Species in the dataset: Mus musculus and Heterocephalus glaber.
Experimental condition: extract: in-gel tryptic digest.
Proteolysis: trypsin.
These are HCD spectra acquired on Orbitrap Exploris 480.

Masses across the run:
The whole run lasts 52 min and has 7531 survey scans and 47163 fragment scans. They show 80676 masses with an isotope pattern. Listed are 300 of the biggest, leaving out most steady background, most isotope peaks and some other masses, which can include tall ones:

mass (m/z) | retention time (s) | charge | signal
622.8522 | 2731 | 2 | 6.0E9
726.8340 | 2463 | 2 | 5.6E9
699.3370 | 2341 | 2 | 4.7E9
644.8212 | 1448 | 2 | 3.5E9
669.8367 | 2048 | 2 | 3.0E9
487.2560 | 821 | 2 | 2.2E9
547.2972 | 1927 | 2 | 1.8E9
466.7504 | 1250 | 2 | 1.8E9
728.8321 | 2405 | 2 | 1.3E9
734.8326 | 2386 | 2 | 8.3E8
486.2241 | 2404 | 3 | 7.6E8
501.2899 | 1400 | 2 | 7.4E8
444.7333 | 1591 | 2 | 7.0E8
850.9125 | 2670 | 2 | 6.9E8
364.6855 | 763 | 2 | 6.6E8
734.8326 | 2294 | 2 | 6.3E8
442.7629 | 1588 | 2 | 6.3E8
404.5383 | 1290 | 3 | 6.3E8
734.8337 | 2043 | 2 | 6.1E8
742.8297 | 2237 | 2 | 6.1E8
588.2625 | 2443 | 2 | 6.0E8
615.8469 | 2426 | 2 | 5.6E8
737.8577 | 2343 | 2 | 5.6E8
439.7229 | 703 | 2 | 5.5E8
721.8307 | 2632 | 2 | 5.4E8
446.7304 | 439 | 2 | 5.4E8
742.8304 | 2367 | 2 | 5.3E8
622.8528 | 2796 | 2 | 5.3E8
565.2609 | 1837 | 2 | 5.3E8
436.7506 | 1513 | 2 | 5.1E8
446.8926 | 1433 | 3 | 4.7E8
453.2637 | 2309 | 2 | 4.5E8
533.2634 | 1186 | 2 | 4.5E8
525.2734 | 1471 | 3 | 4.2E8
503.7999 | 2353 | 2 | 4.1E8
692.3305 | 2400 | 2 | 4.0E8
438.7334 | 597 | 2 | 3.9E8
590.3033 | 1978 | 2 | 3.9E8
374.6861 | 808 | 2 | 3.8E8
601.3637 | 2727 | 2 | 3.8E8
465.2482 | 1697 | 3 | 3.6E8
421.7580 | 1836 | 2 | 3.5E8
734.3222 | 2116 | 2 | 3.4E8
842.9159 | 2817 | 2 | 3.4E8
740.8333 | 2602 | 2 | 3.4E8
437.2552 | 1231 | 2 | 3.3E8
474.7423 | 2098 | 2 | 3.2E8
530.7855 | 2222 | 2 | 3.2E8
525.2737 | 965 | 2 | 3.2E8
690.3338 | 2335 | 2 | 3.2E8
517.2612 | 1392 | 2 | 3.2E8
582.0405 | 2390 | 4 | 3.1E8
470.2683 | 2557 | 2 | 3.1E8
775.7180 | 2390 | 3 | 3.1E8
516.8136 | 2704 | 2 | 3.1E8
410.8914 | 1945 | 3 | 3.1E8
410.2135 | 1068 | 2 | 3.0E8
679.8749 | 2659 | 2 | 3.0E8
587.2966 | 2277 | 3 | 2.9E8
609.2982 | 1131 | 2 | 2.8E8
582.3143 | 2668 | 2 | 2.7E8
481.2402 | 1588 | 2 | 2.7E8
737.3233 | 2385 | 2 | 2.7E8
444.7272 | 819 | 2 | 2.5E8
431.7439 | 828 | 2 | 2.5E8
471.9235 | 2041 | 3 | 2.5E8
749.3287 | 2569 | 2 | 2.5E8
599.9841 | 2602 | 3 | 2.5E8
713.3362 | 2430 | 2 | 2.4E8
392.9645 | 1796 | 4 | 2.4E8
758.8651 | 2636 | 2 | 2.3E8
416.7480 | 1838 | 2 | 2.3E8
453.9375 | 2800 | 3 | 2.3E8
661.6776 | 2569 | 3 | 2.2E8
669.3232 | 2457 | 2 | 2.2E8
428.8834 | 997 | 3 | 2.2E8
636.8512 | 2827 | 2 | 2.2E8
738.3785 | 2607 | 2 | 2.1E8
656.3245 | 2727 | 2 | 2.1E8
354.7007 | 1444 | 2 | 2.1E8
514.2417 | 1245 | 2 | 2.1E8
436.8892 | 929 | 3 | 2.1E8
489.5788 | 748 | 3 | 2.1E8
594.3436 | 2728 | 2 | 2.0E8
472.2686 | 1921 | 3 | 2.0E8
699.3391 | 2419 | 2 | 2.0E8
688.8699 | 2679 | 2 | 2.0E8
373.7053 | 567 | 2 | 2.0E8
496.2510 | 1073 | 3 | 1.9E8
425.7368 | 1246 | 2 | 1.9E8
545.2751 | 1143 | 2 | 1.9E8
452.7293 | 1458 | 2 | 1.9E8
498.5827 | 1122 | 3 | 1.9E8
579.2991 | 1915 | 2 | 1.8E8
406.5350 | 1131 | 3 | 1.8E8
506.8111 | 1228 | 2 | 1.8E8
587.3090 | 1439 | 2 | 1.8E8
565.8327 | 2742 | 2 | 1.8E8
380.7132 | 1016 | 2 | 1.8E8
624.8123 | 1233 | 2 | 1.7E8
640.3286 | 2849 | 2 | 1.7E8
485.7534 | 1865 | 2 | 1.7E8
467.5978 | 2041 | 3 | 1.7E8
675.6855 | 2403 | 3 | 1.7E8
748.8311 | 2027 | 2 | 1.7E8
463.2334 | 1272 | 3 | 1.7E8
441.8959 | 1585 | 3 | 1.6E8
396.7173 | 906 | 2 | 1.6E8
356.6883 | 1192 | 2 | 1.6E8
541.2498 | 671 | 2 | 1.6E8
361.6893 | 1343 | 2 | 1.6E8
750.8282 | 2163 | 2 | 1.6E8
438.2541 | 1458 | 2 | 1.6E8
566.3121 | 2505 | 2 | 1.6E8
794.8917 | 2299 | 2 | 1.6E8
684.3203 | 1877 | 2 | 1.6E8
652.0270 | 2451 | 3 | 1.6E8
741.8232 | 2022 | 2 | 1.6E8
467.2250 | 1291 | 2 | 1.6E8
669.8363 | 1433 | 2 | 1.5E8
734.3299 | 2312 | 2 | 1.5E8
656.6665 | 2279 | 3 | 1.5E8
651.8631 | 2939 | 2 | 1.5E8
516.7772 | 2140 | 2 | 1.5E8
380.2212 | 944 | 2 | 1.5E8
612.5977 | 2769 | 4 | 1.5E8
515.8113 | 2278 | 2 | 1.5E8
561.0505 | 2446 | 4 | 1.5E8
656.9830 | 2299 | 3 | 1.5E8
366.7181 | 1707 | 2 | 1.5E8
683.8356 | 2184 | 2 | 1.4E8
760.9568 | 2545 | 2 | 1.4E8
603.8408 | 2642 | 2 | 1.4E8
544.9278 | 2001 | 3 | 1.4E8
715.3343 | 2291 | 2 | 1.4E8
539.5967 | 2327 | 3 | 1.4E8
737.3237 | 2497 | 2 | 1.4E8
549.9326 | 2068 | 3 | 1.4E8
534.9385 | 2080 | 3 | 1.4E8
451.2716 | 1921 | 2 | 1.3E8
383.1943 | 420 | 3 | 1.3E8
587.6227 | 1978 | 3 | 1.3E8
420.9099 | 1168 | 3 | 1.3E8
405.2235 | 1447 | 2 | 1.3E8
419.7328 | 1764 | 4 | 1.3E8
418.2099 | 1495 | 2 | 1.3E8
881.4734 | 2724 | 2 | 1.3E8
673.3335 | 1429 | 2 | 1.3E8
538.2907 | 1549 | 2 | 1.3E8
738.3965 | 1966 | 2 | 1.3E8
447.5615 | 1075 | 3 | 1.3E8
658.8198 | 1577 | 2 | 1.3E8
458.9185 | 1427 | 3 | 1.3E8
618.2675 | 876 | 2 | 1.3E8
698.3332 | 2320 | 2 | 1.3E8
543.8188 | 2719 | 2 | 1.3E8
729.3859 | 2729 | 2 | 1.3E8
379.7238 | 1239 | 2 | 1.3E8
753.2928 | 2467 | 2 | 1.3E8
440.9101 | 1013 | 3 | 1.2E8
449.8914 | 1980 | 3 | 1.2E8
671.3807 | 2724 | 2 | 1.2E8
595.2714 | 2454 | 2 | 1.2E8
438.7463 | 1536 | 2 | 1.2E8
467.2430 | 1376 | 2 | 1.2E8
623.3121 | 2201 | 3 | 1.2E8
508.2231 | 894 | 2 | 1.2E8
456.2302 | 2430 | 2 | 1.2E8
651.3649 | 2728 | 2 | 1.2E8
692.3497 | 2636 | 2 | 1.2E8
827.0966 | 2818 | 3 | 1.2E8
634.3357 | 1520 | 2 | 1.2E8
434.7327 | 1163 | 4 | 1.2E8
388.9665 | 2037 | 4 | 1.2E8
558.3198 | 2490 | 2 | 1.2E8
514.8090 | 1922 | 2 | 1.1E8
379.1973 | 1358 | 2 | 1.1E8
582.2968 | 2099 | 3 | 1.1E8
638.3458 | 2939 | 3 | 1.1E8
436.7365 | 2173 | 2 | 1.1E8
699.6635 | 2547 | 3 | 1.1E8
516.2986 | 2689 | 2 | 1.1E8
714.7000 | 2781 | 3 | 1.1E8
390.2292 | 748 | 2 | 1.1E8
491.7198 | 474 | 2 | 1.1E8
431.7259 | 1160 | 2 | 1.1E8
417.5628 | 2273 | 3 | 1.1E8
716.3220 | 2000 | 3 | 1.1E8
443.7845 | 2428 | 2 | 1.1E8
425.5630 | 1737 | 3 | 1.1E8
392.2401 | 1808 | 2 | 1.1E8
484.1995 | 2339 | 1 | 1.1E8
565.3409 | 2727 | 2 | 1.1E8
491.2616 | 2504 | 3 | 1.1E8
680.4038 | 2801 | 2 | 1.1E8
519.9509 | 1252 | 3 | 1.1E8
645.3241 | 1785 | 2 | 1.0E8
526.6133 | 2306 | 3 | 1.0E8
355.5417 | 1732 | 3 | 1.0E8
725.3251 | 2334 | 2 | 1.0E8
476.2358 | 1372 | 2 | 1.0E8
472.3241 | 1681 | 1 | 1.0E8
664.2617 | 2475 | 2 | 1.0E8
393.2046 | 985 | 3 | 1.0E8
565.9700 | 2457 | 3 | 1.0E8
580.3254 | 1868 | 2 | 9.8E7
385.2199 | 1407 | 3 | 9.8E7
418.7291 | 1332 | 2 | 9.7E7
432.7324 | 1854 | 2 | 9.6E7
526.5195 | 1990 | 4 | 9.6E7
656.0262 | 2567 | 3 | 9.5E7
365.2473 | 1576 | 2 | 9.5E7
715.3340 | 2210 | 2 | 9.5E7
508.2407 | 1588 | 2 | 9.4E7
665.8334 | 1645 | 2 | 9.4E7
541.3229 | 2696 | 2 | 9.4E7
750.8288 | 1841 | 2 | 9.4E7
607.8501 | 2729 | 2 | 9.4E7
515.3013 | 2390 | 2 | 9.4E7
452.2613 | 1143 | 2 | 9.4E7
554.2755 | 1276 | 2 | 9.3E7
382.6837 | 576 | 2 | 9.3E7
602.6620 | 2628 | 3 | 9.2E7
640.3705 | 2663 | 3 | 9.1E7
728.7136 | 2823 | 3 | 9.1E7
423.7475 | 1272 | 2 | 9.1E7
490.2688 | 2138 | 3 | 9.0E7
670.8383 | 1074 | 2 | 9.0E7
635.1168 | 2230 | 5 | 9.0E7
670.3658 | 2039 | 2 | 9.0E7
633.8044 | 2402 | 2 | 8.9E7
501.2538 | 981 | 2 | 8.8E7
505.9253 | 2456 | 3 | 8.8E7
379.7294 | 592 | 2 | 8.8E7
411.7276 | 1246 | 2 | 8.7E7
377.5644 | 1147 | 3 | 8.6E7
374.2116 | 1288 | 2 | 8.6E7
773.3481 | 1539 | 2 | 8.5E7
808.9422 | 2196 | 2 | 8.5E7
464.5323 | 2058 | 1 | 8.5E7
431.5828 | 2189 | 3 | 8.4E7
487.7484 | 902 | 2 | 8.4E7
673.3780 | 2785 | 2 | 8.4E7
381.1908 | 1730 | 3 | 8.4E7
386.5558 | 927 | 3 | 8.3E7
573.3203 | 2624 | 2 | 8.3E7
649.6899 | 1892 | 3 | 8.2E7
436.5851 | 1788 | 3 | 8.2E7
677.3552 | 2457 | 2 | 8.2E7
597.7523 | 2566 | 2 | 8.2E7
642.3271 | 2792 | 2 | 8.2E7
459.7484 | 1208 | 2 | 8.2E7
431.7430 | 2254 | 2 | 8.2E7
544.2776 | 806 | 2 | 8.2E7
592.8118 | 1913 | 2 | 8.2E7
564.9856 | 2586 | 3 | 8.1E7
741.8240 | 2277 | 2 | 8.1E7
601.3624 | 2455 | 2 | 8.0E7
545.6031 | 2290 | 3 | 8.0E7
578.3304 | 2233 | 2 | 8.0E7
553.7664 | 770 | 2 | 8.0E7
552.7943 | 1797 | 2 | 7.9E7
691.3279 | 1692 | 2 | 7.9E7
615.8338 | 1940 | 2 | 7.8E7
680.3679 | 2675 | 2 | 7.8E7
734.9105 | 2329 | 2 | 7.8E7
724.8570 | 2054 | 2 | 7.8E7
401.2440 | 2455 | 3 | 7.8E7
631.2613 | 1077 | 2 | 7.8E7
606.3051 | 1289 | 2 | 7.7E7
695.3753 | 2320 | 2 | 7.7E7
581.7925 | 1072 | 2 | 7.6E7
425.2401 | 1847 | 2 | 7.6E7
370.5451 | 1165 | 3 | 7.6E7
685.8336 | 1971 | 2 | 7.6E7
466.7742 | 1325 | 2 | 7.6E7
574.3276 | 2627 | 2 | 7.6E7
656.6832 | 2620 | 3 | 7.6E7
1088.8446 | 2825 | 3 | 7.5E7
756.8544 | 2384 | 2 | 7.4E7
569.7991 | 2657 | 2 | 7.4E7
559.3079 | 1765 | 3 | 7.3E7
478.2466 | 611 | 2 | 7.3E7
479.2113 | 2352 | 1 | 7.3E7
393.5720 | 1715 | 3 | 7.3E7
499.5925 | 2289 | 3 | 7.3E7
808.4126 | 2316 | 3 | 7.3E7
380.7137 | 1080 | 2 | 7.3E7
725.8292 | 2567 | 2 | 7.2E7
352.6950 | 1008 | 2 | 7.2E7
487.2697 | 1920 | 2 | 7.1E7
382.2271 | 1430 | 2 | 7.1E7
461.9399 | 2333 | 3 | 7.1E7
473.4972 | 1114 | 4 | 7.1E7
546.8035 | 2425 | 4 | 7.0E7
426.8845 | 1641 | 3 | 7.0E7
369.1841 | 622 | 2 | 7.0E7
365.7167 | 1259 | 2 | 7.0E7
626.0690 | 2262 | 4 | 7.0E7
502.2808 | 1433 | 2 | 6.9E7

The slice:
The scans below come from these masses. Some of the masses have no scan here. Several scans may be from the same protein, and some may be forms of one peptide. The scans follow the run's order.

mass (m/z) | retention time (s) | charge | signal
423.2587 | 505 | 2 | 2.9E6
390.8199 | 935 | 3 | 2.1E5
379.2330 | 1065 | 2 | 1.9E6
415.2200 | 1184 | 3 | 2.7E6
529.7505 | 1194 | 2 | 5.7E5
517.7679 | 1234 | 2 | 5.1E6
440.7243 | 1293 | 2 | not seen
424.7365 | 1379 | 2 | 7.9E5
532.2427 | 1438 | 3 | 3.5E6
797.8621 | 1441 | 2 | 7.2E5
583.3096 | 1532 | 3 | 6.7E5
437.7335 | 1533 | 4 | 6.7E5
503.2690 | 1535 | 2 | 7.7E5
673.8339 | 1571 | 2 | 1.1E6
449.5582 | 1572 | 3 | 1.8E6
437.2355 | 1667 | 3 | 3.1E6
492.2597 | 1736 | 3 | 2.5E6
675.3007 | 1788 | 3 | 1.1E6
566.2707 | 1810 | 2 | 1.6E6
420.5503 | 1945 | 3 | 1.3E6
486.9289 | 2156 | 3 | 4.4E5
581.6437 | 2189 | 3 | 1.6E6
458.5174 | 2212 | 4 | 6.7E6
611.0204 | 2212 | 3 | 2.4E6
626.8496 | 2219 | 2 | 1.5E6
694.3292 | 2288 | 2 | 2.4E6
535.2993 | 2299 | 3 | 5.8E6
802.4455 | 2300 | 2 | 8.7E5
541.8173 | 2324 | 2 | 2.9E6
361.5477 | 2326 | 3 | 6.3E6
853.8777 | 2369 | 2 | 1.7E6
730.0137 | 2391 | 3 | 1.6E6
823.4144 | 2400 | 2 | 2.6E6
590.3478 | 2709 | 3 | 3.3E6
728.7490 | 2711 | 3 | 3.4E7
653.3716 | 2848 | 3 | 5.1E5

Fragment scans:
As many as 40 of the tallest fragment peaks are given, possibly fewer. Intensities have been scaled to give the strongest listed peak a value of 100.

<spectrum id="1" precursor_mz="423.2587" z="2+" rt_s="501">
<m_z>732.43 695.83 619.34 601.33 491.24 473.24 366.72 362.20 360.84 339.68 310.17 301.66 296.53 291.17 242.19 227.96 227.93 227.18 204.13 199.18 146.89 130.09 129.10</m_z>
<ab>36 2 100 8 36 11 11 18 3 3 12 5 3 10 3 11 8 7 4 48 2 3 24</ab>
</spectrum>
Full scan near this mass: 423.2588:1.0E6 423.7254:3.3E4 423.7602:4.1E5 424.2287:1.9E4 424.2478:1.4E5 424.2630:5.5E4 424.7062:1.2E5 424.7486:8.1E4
Assignment: IIKEASGK
Reliability: 99%
Peak labels:
204.13 y2 +GK
291.17 y3 +S
362.20 y4 +A
491.24 y5 +E
619.34 y6 +K
310.17 y6(2+)
732.43 y7 +I
366.72 y7(2+)
227.18 b2 +II
129.10 y1-H2O
130.09 y1-NH3
473.24 y5-H2O
601.33 y6-H2O
301.66 y6-NH3(2+)
199.18 a2
242.19 int(IK)

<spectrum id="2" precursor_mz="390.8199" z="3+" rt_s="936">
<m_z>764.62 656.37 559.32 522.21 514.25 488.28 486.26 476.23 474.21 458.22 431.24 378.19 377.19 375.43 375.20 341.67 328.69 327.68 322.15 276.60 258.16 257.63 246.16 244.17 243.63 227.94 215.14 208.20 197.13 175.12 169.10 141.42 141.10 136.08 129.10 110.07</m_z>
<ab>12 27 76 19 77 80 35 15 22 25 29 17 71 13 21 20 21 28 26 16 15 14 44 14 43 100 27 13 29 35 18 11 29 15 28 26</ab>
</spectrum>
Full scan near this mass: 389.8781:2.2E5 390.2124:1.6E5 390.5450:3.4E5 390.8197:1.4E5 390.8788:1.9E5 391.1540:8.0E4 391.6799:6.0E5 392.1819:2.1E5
Assignment: not identified
Several fragments fit a peptide of similar m/z: GYRHPALEAR (3+), giving y1 175.12, y2 246.16, y3 375.20, b3 377.19, y4 488.28, b4 514.25, y5 559.32, y6 656.37

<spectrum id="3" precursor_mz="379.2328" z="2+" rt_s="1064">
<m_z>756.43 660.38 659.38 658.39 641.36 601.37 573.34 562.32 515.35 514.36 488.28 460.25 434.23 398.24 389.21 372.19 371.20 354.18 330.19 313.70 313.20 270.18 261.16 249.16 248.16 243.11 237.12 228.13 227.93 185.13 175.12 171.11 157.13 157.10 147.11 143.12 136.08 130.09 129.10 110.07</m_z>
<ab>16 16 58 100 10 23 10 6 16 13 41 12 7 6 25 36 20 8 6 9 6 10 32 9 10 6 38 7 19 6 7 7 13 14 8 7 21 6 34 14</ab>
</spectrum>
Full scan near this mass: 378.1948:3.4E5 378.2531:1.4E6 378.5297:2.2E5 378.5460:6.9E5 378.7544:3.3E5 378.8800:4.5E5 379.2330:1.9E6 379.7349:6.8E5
Assignment: VGLVQNK
Reliability: 98%
Peak labels:
147.11 y1 +K
261.16 y2 +N
389.21 y3 +Q
488.28 y4 +V
601.37 y5 +L
658.39 y6 +G
157.10 b2 +VG
270.18 b3 +L
130.09 y1-NH3
371.20 y3-H2O
372.19 y3-NH3
641.36 y6-NH3
129.10 a2
143.12 int(GL-CO)
171.11 int(GL)
228.13 int(VQ)
243.11 int(QN)

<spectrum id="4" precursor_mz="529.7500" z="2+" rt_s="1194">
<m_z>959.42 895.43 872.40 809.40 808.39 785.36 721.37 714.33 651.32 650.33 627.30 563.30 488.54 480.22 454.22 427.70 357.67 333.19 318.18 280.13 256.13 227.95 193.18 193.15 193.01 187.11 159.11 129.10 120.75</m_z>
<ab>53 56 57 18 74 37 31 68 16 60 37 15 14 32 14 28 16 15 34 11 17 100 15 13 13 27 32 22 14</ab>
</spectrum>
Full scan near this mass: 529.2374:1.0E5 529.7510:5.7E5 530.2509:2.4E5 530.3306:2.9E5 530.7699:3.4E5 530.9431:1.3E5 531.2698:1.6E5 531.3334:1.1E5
Assignment: VSSASFM(ox)TGR
Reliability: 99%
Peak labels:
333.19 y3 +TGR
480.22 y4 +M(ox)
627.30 y5 +F
714.33 y6 +S
357.67 y6(2+)
785.36 y7 +A
872.40 y8 +S
959.42 y9 +S
187.11 b2 +VS
650.33 y6-CH4SO
721.37 y7-CH4SO
427.70 y8-H2O(2+)
895.43 y9-CH4SO
256.13 b3-H2O
159.11 a2

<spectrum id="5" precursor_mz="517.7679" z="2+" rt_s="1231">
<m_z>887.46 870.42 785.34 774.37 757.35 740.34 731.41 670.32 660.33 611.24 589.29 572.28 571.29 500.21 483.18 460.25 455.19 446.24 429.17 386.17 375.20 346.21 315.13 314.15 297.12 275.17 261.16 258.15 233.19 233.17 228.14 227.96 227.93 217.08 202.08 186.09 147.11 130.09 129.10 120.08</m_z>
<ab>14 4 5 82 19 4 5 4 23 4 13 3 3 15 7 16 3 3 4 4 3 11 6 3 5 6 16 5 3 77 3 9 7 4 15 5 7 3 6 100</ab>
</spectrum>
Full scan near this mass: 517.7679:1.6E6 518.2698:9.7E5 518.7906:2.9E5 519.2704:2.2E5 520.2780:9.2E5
Assignment: FLNAENAQK
Reliability: 99%
Peak labels:
147.11 y1 +K
275.17 y2 +Q
346.21 y3 +A
460.25 y4 +N
589.29 y5 +E
660.33 y6 +A
774.37 y7 +N
887.46 y8 +L
261.16 b2 +FL
375.20 b3 +N
446.24 b4 +A
129.10 y1-H2O
130.09 y1-NH3
258.15 y2-NH3
571.29 y5-H2O
757.35 y7-NH3
233.17 a2
186.09 int(NA)
228.14 int(LN)
297.12 int(NAE-H2O)
314.15 int(NAQ)
315.13 int(NAE)
386.17 int(AENA)
429.17 int(NAEN)
120.08 Imm-F

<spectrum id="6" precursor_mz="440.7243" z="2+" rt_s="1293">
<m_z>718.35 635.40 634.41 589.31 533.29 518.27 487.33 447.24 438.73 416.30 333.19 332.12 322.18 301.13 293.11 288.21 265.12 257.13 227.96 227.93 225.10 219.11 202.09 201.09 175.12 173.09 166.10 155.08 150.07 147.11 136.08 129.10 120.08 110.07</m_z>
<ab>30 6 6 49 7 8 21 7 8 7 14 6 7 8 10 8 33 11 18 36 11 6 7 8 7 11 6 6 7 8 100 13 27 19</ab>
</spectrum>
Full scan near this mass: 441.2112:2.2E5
Assignment: no reliable match

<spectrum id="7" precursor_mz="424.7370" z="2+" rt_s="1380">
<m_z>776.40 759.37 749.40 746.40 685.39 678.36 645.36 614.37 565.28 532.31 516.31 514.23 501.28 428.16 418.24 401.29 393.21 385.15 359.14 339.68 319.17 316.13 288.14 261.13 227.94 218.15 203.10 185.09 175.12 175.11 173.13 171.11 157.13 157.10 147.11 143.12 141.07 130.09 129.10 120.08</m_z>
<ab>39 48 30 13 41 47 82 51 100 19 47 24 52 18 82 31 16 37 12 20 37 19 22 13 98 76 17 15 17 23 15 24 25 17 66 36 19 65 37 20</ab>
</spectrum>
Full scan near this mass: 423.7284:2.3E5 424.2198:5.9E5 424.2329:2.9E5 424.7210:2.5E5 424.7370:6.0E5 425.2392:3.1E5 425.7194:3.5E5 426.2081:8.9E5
Assignment: VAIM(ox)VSGR
Reliability: 99%
Peak labels:
319.17 y3 +SGR
418.24 y4 +V
565.28 y5 +M(ox)
678.36 y6 +I
339.68 y6(2+)
749.40 y7 +A
171.11 b2 +VA
501.28 y5-CH4SO
614.37 y6-CH4SO
143.12 a2

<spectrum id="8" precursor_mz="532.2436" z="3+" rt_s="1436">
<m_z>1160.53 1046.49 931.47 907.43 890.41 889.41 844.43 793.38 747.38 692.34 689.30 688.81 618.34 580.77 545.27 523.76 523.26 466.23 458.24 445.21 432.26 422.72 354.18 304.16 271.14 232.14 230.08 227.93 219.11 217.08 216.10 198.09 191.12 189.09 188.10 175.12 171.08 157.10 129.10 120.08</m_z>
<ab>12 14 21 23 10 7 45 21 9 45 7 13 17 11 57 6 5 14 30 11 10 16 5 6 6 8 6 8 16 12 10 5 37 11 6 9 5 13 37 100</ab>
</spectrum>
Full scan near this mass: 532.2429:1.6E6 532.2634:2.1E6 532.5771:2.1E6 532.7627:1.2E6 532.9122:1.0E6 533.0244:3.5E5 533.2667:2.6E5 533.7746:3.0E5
Assignment: FASENDSPEWKER
Reliability: 99%
Peak labels:
175.12 y1 +R
304.16 y2 +E
432.26 y3 +K
618.34 y4 +W
747.38 y5 +E
844.43 y6 +P
422.72 y6(2+)
931.47 y7 +S
466.23 y7(2+)
1046.49 y8 +D
1160.53 y9 +N
580.77 y9(2+)
688.81 y11(2+) +SE
219.11 b2 +FA
191.12 a2
189.09 int(SE-CO)
217.08 int(SE)
230.08 int(ND)
120.08 Imm-F
Likely interfering peptide: GVNTFSPEGR (2+), giving b2 157.10, y2 232.14, b3 271.14, y4 458.24, y5 545.27, y6 692.34, y7 793.38, y8 907.43

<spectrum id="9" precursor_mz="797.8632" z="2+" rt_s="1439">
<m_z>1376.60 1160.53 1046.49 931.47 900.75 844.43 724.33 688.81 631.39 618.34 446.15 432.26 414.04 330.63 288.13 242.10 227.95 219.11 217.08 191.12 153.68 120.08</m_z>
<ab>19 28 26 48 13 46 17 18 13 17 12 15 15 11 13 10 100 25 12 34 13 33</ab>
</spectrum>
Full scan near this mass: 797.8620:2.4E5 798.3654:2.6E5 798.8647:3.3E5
Same neutral mass as scan 8, in a different charge state and at about the same time. The peaks in common include that scan's b2, y3, y4, y6, y7, y8, y9 and y11(2+).
Assignment: FASENDSPEWKER
Reliability: 99%
Peak labels:
432.26 y3 +KER
618.34 y4 +W
844.43 y6 +PE
931.47 y7 +S
1046.49 y8 +D
1160.53 y9 +N
1376.60 y11 +SE
688.81 y11(2+)
724.33 y12(2+) +A
219.11 b2 +FA
288.13 b3-H2O
191.12 a2
217.08 int(SE)
120.08 Imm-F

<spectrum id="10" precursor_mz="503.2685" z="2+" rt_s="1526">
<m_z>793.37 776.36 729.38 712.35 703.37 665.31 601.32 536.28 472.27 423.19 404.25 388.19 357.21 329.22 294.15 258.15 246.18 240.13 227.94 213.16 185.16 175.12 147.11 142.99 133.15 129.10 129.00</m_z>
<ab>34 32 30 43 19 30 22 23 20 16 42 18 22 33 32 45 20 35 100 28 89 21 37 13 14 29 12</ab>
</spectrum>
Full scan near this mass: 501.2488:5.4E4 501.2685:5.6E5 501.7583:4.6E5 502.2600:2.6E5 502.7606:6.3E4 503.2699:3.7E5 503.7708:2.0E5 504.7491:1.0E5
Assignment: VLQELEM(ox)K
Reliability: 98%
Peak labels:
147.11 y1 +K
294.15 y2 +M(ox)
423.19 y3 +E
536.28 y4 +L
665.31 y5 +E
793.37 y6 +Q
213.16 b2 +VL
129.10 y1-H2O
472.27 y4-CH4SO
601.32 y5-CH4SO
776.36 y6-NH3
388.19 y6-H2O(2+)
185.16 a2

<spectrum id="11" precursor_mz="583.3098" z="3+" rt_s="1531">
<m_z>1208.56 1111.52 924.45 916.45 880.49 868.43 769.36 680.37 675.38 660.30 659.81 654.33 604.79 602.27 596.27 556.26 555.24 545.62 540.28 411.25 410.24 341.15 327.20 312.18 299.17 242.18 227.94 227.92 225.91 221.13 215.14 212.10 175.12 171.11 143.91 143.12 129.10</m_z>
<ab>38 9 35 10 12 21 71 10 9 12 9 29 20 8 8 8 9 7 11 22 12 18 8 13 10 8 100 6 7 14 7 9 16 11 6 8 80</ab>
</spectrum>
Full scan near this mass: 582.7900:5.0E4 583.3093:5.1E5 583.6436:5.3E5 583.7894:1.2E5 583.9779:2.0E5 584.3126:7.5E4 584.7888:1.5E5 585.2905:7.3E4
Assignment: IKGIQPNEVDNEVHR
Reliability: 99%
Peak labels:
175.12 y1 +R
312.18 y2 +H
411.25 y3 +V
654.33 y5 +NE
769.36 y6 +D
868.43 y7 +V
1111.52 y9 +NE
556.26 y9(2+)
1208.56 y10 +P
604.79 y10(2+)
545.62 y14(3+)
242.18 b2 +IK
880.49 b8
596.27 y10-NH3(2+)
659.81 y11-H2O(2+)
660.30 y11-NH3(2+)
143.12 int(GI-CO)
171.11 int(GI)
212.10 int(PN)
299.17 int(GIQ)
341.15 int(PNE)

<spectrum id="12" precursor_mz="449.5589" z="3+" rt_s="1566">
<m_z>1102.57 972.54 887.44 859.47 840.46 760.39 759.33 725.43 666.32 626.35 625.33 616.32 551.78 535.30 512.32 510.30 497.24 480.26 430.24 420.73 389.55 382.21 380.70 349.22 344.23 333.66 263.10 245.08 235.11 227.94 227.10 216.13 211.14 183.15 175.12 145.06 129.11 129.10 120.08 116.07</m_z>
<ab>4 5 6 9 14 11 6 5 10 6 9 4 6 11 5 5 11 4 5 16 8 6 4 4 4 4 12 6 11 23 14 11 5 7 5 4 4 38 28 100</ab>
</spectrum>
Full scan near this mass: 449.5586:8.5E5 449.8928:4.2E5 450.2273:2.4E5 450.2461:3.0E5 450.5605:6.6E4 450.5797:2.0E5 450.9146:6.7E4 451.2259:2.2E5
Assignment: SKKPAGGVDFDEP
Reliability: 99%
Peak labels:
116.07 y1 +P
216.13 b2 +SK
344.23 b3 +K
512.32 b5 +PA
725.43 b8 +GGV
840.46 b9 +D
420.73 b9(2+)
1102.57 b11 +FD
551.78 b11(2+)
227.10 y2-H2O
235.11 int(DF-CO)
245.08 int(DE)
263.10 int(DF)
382.21 int(PAGGV)
497.24 int(PAGGVD)
120.08 Imm-F

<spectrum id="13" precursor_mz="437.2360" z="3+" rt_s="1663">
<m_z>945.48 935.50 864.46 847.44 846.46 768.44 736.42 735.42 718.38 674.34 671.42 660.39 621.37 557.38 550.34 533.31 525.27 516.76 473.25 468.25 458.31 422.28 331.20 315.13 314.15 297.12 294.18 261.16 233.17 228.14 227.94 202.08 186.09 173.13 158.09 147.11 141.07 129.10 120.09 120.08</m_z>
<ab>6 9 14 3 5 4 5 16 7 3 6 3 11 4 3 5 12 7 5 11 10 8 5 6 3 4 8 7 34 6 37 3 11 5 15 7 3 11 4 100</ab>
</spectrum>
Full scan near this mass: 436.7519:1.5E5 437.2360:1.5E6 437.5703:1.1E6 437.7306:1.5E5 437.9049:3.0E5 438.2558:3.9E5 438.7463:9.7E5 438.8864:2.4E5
Against scan 5, this peptide measures about 275.16 Da heavier. The peaks in common include scan 5's b2 and y1. Moved by the same mass: that scan's y2 to 550.34 (y4 here), y3 to 621.37 (y5 here), y4 to 735.42 (y6 here), y5 to 864.46 (y7 here), y6 to 935.50 (y8 here).
Assignment: FLNAENAQKFK
Reliability: 99%
Peak labels:
147.11 y1 +K
294.18 y2 +F
422.28 y3 +K
550.34 y4 +Q
621.37 y5 +A
735.42 y6 +N
864.46 y7 +E
935.50 y8 +A
468.25 y8(2+)
525.27 y9(2+) +N
261.16 b2 +FL
129.10 y1-H2O
533.31 y4-NH3
846.46 y7-H2O
847.44 y7-NH3
516.76 y9-NH3(2+)
233.17 a2
158.09 int(NA-CO)
186.09 int(NA)
228.14 int(LN)
297.12 int(NAE-H2O)
314.15 int(NAQ)
315.13 int(NAE)
120.08 Imm-F

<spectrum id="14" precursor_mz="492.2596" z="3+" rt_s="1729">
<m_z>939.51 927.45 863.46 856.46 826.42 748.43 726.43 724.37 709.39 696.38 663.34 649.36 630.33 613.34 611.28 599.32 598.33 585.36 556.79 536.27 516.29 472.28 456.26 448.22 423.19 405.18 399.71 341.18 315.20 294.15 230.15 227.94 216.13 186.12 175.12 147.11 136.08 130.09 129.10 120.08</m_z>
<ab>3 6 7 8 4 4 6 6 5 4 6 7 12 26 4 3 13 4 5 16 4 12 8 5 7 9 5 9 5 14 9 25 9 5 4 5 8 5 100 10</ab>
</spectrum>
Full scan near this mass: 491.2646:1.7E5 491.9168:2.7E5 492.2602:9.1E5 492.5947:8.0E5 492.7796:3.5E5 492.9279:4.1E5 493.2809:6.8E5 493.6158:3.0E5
Assignment: SKFGKDYLLEM(ox)K
Reliability: 99%
Peak labels:
147.11 y1 +K
294.15 y2 +M(ox)
423.19 y3 +E
536.27 y4 +L
649.36 y5 +L
927.45 y7 +DY
556.79 y9(2+) +GK
630.33 y10(2+) +F
216.13 b2 +SK
663.34 b6
826.42 b7 +Y
939.51 b8 +L
129.10 y1-H2O
130.09 y1-NH3
230.15 y2-CH4SO
405.18 y3-H2O
472.28 y4-CH4SO
585.36 y5-CH4SO
748.43 y6-CH4SO
598.33 y10-CH4SO(2+)
448.22 int(FGKD)
120.08 Imm-F
136.08 Imm-Y

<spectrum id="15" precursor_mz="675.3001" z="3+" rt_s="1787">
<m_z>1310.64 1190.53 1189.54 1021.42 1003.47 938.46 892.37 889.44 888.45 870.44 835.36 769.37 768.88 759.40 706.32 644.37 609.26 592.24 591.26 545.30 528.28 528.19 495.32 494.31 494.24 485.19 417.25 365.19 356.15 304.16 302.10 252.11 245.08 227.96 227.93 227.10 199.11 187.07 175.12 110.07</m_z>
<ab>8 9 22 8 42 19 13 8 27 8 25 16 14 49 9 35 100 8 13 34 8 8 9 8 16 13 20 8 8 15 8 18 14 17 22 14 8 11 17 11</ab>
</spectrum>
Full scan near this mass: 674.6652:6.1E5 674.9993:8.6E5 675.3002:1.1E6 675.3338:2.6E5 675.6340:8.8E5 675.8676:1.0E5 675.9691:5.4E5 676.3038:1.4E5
Assignment: HNLEDPEGEDEDVQLER
Reliability: 99%
Peak labels:
175.12 y1 +R
304.16 y2 +E
417.25 y3 +L
545.30 y4 +Q
644.37 y5 +V
759.40 y6 +D
888.45 y7 +E
1003.47 y8 +D
1189.54 y10 +GE
252.11 b2 +HN
365.19 b3 +L
494.24 b4 +E
609.26 b5 +D
706.32 b6 +P
835.36 b7 +E
892.37 b8 +G
1021.42 b9 +E
528.28 y4-NH3
870.44 y7-H2O
591.26 b5-H2O
592.24 b5-NH3
187.07 int(EG)
199.11 int(PE-CO)
227.10 int(PE)
245.08 int(ED)
302.10 int(GED)
110.07 Imm-H

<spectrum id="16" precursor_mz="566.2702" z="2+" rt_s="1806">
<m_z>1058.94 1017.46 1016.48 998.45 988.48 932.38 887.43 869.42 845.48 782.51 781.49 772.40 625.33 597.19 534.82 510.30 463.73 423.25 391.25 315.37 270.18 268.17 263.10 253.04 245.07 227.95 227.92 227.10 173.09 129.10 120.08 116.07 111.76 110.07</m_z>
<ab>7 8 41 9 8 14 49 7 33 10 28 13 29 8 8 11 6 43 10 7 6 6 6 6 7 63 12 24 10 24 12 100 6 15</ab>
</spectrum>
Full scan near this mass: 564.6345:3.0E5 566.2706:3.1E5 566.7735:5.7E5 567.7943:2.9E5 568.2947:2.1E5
Against scan 12, the neutral mass is about 215.13 Da lighter. The peaks in common include that scan's y1. Moved by the same mass: scan 12's b8 to 510.30 (b6 here), b9 to 625.33 (b7 here), b11 to 887.43 (b9 here).
Assignment: KPAGGVDFDEP
Reliability: 99%
Peak labels:
116.07 y1 +P
510.30 b6
625.33 b7 +D
772.40 b8 +F
887.43 b9 +D
1016.48 b10 +E
227.10 y2-H2O
869.42 b9-H2O
998.45 b10-H2O
988.48 a10
263.10 int(DF)
120.08 Imm-F

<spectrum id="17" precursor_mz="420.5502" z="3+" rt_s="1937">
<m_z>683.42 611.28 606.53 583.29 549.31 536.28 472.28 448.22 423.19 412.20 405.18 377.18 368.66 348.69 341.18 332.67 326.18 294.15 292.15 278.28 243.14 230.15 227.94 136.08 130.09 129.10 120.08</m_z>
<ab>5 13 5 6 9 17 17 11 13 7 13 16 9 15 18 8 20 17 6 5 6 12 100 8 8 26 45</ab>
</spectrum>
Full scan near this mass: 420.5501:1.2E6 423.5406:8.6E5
Against scan 14, the neutral mass is about 215.13 Da lighter. Recurring here: scan 14's y2, y3 and y4. Moved by the same mass: that scan's b6 to 448.22 (b4 here), b7 to 611.28 (b5 here).
Assignment: FGKDYLLEM(ox)K
Reliability: 99%
Peak labels:
294.15 y2 +M(ox)K
423.19 y3 +E
536.28 y4 +L
448.22 b4
611.28 b5 +Y
129.10 y1-H2O
130.09 y1-NH3
230.15 y2-CH4SO
405.18 y3-H2O
472.28 y4-CH4SO
583.29 a5
120.08 Imm-F
136.08 Imm-Y

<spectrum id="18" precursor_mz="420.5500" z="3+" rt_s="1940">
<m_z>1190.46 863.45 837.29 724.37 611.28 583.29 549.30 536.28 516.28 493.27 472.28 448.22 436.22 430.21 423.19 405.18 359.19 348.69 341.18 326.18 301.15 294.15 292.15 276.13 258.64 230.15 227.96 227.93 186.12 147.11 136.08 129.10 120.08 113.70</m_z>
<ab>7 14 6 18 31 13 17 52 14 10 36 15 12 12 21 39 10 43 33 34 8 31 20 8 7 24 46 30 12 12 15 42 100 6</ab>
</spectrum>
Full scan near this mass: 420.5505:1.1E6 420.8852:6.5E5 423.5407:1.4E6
The same precursor as scan 17 and at about the same time. Shared peaks include that scan's b4, b5, y2, y3 and y4.
Assignment: FGKDYLLEM(ox)K
Reliability: 99%
Peak labels:
147.11 y1 +K
294.15 y2 +M(ox)
423.19 y3 +E
536.28 y4 +L
448.22 b4
611.28 b5 +Y
724.37 b6 +L
129.10 y1-H2O
230.15 y2-CH4SO
359.19 y3-CH4SO
405.18 y3-H2O
472.28 y4-CH4SO
863.45 y7-CH4SO
430.21 b4-H2O
583.29 a5
186.12 int(GK)
301.15 int(GKD)
120.08 Imm-F
136.08 Imm-Y

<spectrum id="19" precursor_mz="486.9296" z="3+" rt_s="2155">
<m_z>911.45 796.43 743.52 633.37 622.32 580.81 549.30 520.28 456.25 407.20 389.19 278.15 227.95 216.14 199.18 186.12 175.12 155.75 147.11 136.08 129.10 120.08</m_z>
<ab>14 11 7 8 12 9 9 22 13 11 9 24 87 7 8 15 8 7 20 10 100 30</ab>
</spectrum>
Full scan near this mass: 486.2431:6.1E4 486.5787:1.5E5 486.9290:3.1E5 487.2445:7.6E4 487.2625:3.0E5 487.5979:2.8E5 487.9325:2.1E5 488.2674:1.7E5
Compared with scan 14, this peptide measures about 15.99 Da lighter. Recurring here: that scan's b2 and y1. Moved by the same mass: that scan's y2 to 278.15, y3 to 407.20, y4 to 520.28, y5 to 633.37, y7 to 911.45.
Assignment: SKFGKDYLLEMK
Reliability: 99%
Peak labels:
147.11 y1 +K
278.15 y2 +M
407.20 y3 +E
520.28 y4 +L
633.37 y5 +L
796.43 y6 +Y
911.45 y7 +D
622.32 y10(2+) +FGK
216.14 b2 +SK
129.10 y1-H2O
389.19 y3-H2O
186.12 int(GK)
120.08 Imm-F
136.08 Imm-Y

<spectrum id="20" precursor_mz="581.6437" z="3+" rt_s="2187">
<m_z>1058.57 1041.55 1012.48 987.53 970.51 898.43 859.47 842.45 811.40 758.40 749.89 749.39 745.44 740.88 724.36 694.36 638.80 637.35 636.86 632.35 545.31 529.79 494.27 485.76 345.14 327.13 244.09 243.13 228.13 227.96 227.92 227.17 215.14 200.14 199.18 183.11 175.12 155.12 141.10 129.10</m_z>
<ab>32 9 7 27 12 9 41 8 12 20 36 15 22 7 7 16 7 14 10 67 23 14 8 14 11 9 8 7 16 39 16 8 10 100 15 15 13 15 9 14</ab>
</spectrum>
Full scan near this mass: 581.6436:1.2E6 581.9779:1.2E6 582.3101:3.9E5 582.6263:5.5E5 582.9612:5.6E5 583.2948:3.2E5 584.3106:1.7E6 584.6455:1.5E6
Assignment: NIQDTLAQNLSGGQKR
Reliability: 99%
Peak labels:
175.12 y1 +R
545.31 y5
632.35 y6 +S
745.44 y7 +L
859.47 y8 +N
987.53 y9 +Q
494.27 y9(2+)
1058.57 y10 +A
529.79 y10(2+)
636.86 y12(2+) +TL
694.36 y13(2+) +D
758.40 y14(2+) +Q
228.13 b2 +NI
842.45 y8-NH3
970.51 y9-NH3
485.76 y9-NH3(2+)
1041.55 y10-NH3
749.39 y14-H2O(2+)
749.89 y14-NH3(2+)
200.14 a2
215.14 int(TL)
244.09 int(QD)
327.13 int(QDT-H2O)
345.14 int(QDT)
637.35 y12(2+) 13C

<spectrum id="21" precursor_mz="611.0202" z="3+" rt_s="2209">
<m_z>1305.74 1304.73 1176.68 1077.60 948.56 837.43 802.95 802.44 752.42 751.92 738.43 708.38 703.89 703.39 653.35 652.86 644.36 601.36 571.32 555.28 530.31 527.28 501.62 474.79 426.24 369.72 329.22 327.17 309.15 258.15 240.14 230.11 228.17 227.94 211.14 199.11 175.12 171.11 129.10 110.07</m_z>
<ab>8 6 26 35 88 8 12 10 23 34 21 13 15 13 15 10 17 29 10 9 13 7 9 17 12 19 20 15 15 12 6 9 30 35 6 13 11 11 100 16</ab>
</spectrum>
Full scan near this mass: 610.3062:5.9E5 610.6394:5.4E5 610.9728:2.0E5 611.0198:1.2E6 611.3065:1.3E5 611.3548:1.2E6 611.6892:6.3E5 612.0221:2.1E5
Assignment: VKTPTQVEPLHAEILR
Reliability: 99%
Peak labels:
175.12 y1 +R
601.36 y5
738.43 y6 +H
369.72 y6(2+)
948.56 y8 +PL
474.79 y8(2+)
1077.60 y9 +E
1176.68 y10 +V
1304.73 y11 +Q
703.39 y12(2+) +T
751.92 y13(2+) +P
501.62 y13(3+)
802.44 y14(2+) +T
228.17 b2 +VK
329.22 b3 +T
644.36 y11-NH3(2+)
211.14 b2-NH3
171.11 int(TP-CO)
199.11 int(TP)
230.11 int(TQ)
309.15 int(PTQ-H2O)
327.17 int(PTQ)
426.24 int(PTQV)
110.07 Imm-H
802.95 y14(2+) 13C
1305.74 y11 13C

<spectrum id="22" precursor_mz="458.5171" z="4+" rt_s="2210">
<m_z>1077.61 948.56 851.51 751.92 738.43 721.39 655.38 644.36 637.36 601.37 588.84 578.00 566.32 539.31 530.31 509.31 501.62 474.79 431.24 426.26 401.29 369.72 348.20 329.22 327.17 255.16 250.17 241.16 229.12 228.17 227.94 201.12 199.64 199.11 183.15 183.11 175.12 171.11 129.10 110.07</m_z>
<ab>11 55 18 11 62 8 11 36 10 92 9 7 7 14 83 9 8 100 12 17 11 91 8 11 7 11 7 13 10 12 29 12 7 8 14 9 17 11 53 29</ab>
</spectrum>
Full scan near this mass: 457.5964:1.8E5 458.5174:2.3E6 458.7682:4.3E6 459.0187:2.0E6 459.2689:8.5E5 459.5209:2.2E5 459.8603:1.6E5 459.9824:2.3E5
The same neutral mass as scan 21, in a different charge state and at about the same time. Shared peaks include that scan's y5, y6, y6(2+), y8, y8(2+), y9, y13(2+) and y13(3+).
Assignment: VKTPTQVEPLHAEILR
Reliability: 99%
Peak labels:
175.12 y1 +R
401.29 y3 +IL
601.37 y5 +AE
738.43 y6 +H
369.72 y6(2+)
851.51 y7 +L
426.26 y7(2+)
948.56 y8 +P
474.79 y8(2+)
1077.61 y9 +E
539.31 y9(2+)
588.84 y10(2+) +V
751.92 y13(2+) +PTQ
501.62 y13(3+)
578.00 y15(3+) +KT
228.17 b2 +VK
329.22 b3 +T
655.38 b6 +PTQ
530.31 y9-H2O(2+)
644.36 y11-NH3(2+)
509.31 b5-H2O
255.16 b5-H2O(2+)
637.36 b6-H2O
171.11 int(TP-CO)
199.11 int(TP)
201.12 int(VE-CO)
229.12 int(VE)
327.17 int(PTQ)
348.20 int(PLH)
110.07 Imm-H

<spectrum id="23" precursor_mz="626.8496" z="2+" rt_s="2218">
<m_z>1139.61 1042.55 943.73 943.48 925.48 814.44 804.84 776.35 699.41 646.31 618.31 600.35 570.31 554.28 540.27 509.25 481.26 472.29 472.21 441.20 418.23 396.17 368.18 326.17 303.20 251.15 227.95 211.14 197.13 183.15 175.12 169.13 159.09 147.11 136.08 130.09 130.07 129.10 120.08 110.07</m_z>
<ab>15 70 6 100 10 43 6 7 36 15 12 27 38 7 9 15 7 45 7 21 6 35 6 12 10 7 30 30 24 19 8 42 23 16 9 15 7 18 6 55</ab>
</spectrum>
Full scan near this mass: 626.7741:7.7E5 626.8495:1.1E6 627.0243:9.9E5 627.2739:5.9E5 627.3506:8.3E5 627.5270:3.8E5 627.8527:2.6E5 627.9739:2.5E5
Assignment: LPVEDVQPLSR
Reliability: 99%
Peak labels:
175.12 y1 +R
472.29 y4 +PLS
600.35 y5 +Q
699.41 y6 +V
814.44 y7 +D
943.48 y8 +E
1042.55 y9 +V
1139.61 y10 +P
570.31 y10(2+)
211.14 b2 +LP
554.28 b5 +VED
925.48 y8-H2O
183.15 a2
169.13 int(PV-CO)
197.13 int(PV)
326.17 int(PVE)
441.20 int(PVED)
540.27 int(PVEDV)

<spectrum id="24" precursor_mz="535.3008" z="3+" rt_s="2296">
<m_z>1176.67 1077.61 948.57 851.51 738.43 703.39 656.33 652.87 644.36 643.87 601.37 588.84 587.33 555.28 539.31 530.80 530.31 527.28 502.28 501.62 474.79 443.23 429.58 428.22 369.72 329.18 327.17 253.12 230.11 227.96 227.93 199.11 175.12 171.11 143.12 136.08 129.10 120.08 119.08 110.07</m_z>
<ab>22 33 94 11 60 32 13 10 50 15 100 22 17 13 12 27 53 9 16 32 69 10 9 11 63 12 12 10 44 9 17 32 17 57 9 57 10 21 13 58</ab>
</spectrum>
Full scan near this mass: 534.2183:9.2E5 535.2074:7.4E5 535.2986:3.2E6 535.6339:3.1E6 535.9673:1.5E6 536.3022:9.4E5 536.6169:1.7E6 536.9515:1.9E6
Relative to scan 21, the neutral mass is about 227.16 Da lighter. Recurring here: that scan's y6, y6(2+), y8, y8(2+), y9, y10, y12(2+) and y13(3+).
Assignment: TPTQVEPLHAEILR
Reliability: 99%
Peak labels:
175.12 y1 +R
601.37 y5
738.43 y6 +H
369.72 y6(2+)
851.51 y7 +L
948.57 y8 +P
474.79 y8(2+)
1077.61 y9 +E
539.31 y9(2+)
1176.67 y10 +V
588.84 y10(2+)
652.87 y11(2+) +Q
703.39 y12(2+) +T
501.62 y13(3+) +P
199.11 b2 +TP
428.22 b4 +TQ
527.28 b5 +V
656.33 b6 +E
530.31 y9-H2O(2+)
643.87 y11-H2O(2+)
644.36 y11-NH3(2+)
171.11 a2
230.11 int(TQ)
327.17 int(PTQ)
329.18 int(TQV)
555.28 int(PTQVE)
110.07 Imm-H

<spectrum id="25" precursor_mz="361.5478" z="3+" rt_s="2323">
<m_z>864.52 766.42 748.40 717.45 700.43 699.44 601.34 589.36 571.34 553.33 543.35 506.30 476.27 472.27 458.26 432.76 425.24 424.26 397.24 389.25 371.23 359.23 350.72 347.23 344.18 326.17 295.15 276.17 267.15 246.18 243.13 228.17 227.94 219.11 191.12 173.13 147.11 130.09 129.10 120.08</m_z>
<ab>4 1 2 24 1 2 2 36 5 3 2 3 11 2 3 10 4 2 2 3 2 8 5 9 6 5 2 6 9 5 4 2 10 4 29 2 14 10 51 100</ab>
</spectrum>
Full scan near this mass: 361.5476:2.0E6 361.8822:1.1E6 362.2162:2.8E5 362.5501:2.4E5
Assignment: AFFKLETVK
Reliability: 99%
Peak labels:
147.11 y1 +K
246.18 y2 +V
347.23 y3 +T
476.27 y4 +E
589.36 y5 +L
717.45 y6 +K
359.23 y6(2+)
864.52 y7 +F
432.76 y7(2+)
506.30 y8(2+) +F
219.11 b2 +AF
129.10 y1-H2O
130.09 y1-NH3
228.17 y2-H2O
458.26 y4-H2O
571.34 y5-H2O
699.44 y6-H2O
700.43 y6-NH3
350.72 y6-NH3(2+)
191.12 a2
243.13 int(LE)
267.15 int(FF-CO)
276.17 int(FK)
295.15 int(FF)
344.18 int(LET)
389.25 int(FKL)
472.27 int(KLET)
120.08 Imm-F

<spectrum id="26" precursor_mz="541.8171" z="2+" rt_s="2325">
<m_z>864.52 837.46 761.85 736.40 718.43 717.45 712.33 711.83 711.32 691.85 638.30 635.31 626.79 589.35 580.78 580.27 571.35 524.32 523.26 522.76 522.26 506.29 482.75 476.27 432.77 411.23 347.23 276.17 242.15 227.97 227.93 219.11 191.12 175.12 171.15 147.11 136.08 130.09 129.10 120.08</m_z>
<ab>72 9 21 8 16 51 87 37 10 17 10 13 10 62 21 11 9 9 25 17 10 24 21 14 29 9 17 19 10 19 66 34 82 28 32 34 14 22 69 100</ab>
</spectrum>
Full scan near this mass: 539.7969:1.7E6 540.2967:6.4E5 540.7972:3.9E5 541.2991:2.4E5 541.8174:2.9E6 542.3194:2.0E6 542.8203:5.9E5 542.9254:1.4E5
Same neutral mass as scan 25, in a different charge state and at about the same time. Shared peaks include that scan's y1, y3, y4, y5, y6, y7, y7(2+) and y8(2+).
Assignment: AFFKLETVK
Reliability: 99%
Peak labels:
147.11 y1 +K
347.23 y3 +TV
476.27 y4 +E
589.35 y5 +L
717.45 y6 +K
864.52 y7 +F
432.77 y7(2+)
506.29 y8(2+) +F
219.11 b2 +AF
736.40 b6
837.46 b7 +T
129.10 y1-H2O
130.09 y1-NH3
571.35 y5-H2O
191.12 a2
276.17 int(FK)
120.08 Imm-F

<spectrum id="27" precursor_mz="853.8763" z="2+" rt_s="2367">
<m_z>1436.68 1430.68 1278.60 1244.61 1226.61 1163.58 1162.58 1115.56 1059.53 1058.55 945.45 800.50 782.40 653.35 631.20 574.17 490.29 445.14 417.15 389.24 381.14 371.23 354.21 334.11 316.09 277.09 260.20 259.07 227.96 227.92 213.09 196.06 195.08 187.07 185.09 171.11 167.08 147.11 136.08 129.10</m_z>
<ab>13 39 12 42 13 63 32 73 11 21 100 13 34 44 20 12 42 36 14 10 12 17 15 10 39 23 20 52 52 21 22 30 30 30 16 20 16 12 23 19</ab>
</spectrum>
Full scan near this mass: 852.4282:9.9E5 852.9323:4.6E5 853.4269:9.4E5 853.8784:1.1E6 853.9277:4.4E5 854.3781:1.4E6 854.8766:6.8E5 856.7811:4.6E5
Assignment: EM(ox)GEEGIYEYTEIK
Reliability: 99%
Peak labels:
147.11 y1 +K
260.20 y2 +I
389.24 y3 +E
490.29 y4 +T
653.35 y5 +Y
782.40 y6 +E
945.45 y7 +Y
1058.55 y8 +I
1115.56 y9 +G
1244.61 y10 +E
1430.68 y12 +GE
277.09 b2 +EM(ox)
334.11 b3 +G
129.10 y1-H2O
371.23 y3-H2O
1226.61 y10-H2O
213.09 b2-CH4SO
259.07 b2-H2O
316.09 b3-H2O
445.14 b4-H2O
631.20 b6-H2O
171.11 int(GI)
187.07 int(GE)
136.08 Imm-Y

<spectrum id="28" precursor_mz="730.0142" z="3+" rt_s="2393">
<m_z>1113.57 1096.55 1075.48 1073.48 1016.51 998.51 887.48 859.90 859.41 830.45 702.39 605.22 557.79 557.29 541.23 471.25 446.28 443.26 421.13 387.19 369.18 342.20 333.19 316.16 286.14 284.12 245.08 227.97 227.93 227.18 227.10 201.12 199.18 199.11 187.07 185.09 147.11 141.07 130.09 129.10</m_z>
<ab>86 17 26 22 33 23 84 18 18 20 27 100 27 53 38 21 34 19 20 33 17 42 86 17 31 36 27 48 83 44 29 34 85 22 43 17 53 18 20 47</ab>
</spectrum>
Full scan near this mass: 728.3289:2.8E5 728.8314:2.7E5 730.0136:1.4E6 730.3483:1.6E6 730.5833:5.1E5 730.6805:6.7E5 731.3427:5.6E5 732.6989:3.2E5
Assignment: LLDEPSTGM(ox)DPEGQQQIWK
Reliability: 95%
Peak labels:
147.11 y1 +K
333.19 y2 +W
446.28 y3 +I
702.39 y5 +QQ
830.45 y6 +Q
887.48 y7 +G
1016.51 y8 +E
1113.57 y9 +P
557.29 y9(2+)
859.41 y15(2+)
227.18 b2 +LL
342.20 b3 +D
471.25 b4 +E
1075.48 b10
129.10 y1-H2O
130.09 y1-NH3
998.51 y8-H2O
1096.55 y9-NH3
199.18 a2
185.09 int(PS)
187.07 int(EG)
199.11 int(EP-CO)
227.10 int(EP)
245.08 int(DE)
284.12 int(PEG)
286.14 int(PST)
605.22 int(PSTGM(ox)D)

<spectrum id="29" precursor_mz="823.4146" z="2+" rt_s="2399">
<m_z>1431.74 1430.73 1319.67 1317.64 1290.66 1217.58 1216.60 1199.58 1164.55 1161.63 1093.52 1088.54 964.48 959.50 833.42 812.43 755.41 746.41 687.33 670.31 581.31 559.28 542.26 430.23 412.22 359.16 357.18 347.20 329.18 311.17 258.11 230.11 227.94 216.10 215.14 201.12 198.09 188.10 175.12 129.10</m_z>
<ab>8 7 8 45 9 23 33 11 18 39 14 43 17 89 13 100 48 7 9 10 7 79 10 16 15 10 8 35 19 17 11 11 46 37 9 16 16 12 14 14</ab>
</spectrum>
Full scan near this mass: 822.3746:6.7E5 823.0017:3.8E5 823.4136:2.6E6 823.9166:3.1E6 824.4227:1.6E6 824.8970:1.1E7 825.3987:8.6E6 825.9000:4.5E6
Assignment: NTLTQEFGPVPDTAR
Reliability: 99%
Peak labels:
175.12 y1 +R
347.20 y3 +TA
559.28 y5 +PD
755.41 y7 +PV
812.43 y8 +G
959.50 y9 +F
1088.54 y10 +E
1216.60 y11 +Q
1317.64 y12 +T
1430.73 y13 +L
216.10 b2 +NT
329.18 b3 +L
430.23 b4 +T
687.33 b6 +QE
542.26 y5-NH3
1199.58 y11-NH3
198.09 b2-H2O
311.17 b3-H2O
412.22 b4-H2O
670.31 b6-NH3
188.10 a2
215.14 int(TL)
230.11 int(TQ)
258.11 int(QE)
359.16 int(TQE)
1431.74 y13 13C

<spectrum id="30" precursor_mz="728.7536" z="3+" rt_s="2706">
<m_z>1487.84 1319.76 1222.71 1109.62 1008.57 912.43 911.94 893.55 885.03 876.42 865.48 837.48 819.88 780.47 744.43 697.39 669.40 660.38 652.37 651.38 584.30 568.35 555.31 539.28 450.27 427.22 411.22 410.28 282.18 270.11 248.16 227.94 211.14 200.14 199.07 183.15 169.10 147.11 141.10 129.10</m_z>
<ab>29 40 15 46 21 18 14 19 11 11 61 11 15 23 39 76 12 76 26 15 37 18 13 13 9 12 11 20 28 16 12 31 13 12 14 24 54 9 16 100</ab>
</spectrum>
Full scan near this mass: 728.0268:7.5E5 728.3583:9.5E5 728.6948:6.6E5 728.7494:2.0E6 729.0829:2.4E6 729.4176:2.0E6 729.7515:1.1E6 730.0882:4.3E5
Assignment: (ac)-SSAKPAIPAPLTDLKIQYTK
Reliability: 90%
Peak labels:
147.11 y1 +K
248.16 y2 +T
411.22 y3 +Y
539.28 y4 +Q
652.37 y5 +I
780.47 y6 +K
893.55 y7 +L
1008.57 y8 +D
1109.62 y9 +T
555.31 y9(2+)
1222.71 y10 +L
1319.76 y11 +P
660.38 y11(2+)
1487.84 y13 +PA
744.43 y13(2+)
584.30 b6
697.39 b7 +I
865.48 b9 +PA
129.10 y1-H2O
651.38 y11-H2O(2+)
199.07 b2-H2O
270.11 b3-H2O
669.40 a7
837.48 a9
141.10 int(PA-CO)
169.10 int(PA)
183.15 int(IP-CO)
200.14 int(AK)
211.14 int(IP)
282.18 int(PAI)
410.28 int(KPAI)
427.22 int(PLTD)
450.27 int(PAIPA)

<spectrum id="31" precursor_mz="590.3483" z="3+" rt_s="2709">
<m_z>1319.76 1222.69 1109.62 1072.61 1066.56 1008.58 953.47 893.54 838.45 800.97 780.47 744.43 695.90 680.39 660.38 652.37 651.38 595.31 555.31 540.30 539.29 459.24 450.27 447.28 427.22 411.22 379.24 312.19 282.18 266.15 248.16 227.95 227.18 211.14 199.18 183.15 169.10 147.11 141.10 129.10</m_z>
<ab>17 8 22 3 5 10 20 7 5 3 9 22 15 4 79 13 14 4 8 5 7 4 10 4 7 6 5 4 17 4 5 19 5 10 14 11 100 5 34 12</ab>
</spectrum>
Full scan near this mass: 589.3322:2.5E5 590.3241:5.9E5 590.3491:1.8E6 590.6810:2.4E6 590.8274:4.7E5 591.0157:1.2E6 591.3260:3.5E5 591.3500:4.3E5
Against scan 30, this peptide measures about 415.22 Da lighter. Shared peaks include that scan's y7, y8, y9, y9(2+), y10, y11, y11(2+) and y13(2+). Shifted by that mass: scan 30's b7 to 282.18 (b3 here), b9 to 450.27 (b5 here).
Assignment: PAIPAPLTDLKIQYTK
Reliability: 99%
Peak labels:
147.11 y1 +K
248.16 y2 +T
411.22 y3 +Y
539.29 y4 +Q
652.37 y5 +I
780.47 y6 +K
893.54 y7 +L
447.28 y7(2+)
1008.58 y8 +D
1109.62 y9 +T
555.31 y9(2+)
1222.69 y10 +L
1319.76 y11 +P
660.38 y11(2+)
695.90 y12(2+) +A
744.43 y13(2+) +P
800.97 y14(2+) +I
169.10 b2 +PA
282.18 b3 +I
379.24 b4 +P
450.27 b5 +A
129.10 y1-H2O
651.38 y11-H2O(2+)
141.10 a2
183.15 int(IP-CO)
211.14 int(IP)
266.15 int(PAP)
312.19 int(PLT)
427.22 int(PLTD)
540.30 int(PLTDL)
595.31 int(PAPLTD)

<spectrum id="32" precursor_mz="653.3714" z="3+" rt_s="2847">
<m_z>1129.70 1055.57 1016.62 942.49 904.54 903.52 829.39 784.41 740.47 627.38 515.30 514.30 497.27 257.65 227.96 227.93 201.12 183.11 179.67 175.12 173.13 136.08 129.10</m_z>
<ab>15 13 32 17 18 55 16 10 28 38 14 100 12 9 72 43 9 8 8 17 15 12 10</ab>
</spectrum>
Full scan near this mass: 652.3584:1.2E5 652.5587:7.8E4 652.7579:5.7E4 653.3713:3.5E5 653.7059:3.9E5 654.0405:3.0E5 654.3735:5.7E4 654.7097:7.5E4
Assignment: LSAENEGKLIYILPLER
Reliability: 99%
Peak labels:
175.12 y1 +R
514.30 y4 +PLE
257.65 y4(2+)
627.38 y5 +L
740.47 y6 +I
903.52 y7 +Y
1016.62 y8 +I
1129.70 y9 +L
201.12 b2 +LS
942.49 b9
1055.57 b10 +I
497.27 y4-NH3
183.11 b2-H2O
173.13 a2
136.08 Imm-Y

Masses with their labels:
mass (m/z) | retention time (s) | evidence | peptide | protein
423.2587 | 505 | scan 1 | IIKEASGK | aldehyde dehydrogenase (NAD(+)) (A0AAX6RPB0)
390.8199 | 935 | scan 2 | unknown | -
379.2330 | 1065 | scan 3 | VGLVQNK | Upb1
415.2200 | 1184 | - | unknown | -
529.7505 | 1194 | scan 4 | VSSASFM(ox)TGR | ABCA8
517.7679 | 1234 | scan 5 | FLNAENAQK | Ranbp1
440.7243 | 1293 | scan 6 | unknown | -
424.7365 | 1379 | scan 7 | VAIM(ox)VSGR | ABCA8 (or a close relative)
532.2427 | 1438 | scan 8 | FASENDSPEWKER | Ranbp1
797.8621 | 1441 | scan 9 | FASENDSPEWKER | Ranbp1
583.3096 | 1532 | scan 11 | IKGIQPNEVDNEVHR | ABCA8
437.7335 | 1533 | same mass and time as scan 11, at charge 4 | IKGIQPNEVDNEVHR | ABCA8
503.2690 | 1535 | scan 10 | VLQELEM(ox)K | ABCA8
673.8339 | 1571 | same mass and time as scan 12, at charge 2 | SKKPAGGVDFDEP | Lipocalin-like 1 protein (G5BEI8)
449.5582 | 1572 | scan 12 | SKKPAGGVDFDEP | Lipocalin-like 1 protein (G5BEI8)
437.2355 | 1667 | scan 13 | FLNAENAQKFK | Ranbp1
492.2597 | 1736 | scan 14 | SKFGKDYLLEM(ox)K | ABCA8 (or a close relative)
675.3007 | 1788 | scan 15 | HNLEDPEGEDEDVQLER | ABCA8
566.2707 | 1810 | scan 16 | KPAGGVDFDEP | Lipocalin-like 1 protein (G5BEI8)
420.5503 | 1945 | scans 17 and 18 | FGKDYLLEM(ox)K | ABCA8 (or a close relative)
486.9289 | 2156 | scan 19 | SKFGKDYLLEMK | ABCA8 (or a close relative)
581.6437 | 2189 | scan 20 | NIQDTLAQNLSGGQKR | ABCA8
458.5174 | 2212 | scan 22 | VKTPTQVEPLHAEILR | ABCA8
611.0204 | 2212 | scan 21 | VKTPTQVEPLHAEILR | ABCA8
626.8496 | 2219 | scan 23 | LPVEDVQPLSR | ABCA8
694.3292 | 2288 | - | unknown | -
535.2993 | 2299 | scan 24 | TPTQVEPLHAEILR | ABCA8
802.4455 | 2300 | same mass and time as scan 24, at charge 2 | TPTQVEPLHAEILR | ABCA8
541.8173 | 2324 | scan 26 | AFFKLETVK | ABCA8
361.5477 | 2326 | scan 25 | AFFKLETVK | ABCA8
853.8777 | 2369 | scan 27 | EM(ox)GEEGIYEYTEIK | aldehyde dehydrogenase (NAD(+)) (A0AAX6RPB0)
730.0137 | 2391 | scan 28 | LLDEPSTGM(ox)DPEGQQQIWK | ABCA8
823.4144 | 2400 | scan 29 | NTLTQEFGPVPDTAR | Aco2
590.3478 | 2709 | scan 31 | PAIPAPLTDLKIQYTK | aldehyde dehydrogenase (NAD(+)) (A0AAX6RPB0)
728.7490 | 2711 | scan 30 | (ac)-SSAKPAIPAPLTDLKIQYTK | aldehyde dehydrogenase (NAD(+)) (A0AAX6RPB0)
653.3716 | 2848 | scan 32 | LSAENEGKLIYILPLER | ABCA8

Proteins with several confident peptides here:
- Scans 1, 27, 30 and 31: 4 peptides of aldehyde dehydrogenase (NAD(+)) (LOC101696832, A0AAX6RPB0, Heterocephalus glaber). These scans cover residues 2-21, 247-254 and 459-472 of its 483 residues.
- Scans 4, 7, 10, 11, 14, 15, 17, 18, 19, 20, 21, 22, 23, 24, 25, 26, 28 and 32: 14 peptides of ATP-binding cassette sub-family A member 8 (ABCA8, A0A0P6IZU0, Heterocephalus glaber). These scans cover residues 93-102, 582-620, 735-751, 1244-1260, 1437-1455, 1485-1492, 1504-1531 and 1550-1569 of its 1618 residues. 3 of the peptides could also come from a close relative.
- Scans 5, 8, 9 and 13: 3 peptides of Ran-specific GTPase-activating protein (Ranbp1, A0AAX6P3T4, Heterocephalus glaber). These scans cover residues 58-70 and 142-152 of its 260 residues.
- Scans 12 and 16: 2 peptides of Lipocalin-like 1 protein (GW7_13126, G5BEI8, Heterocephalus glaber). These scans cover residues 255-267 of its 267 residues.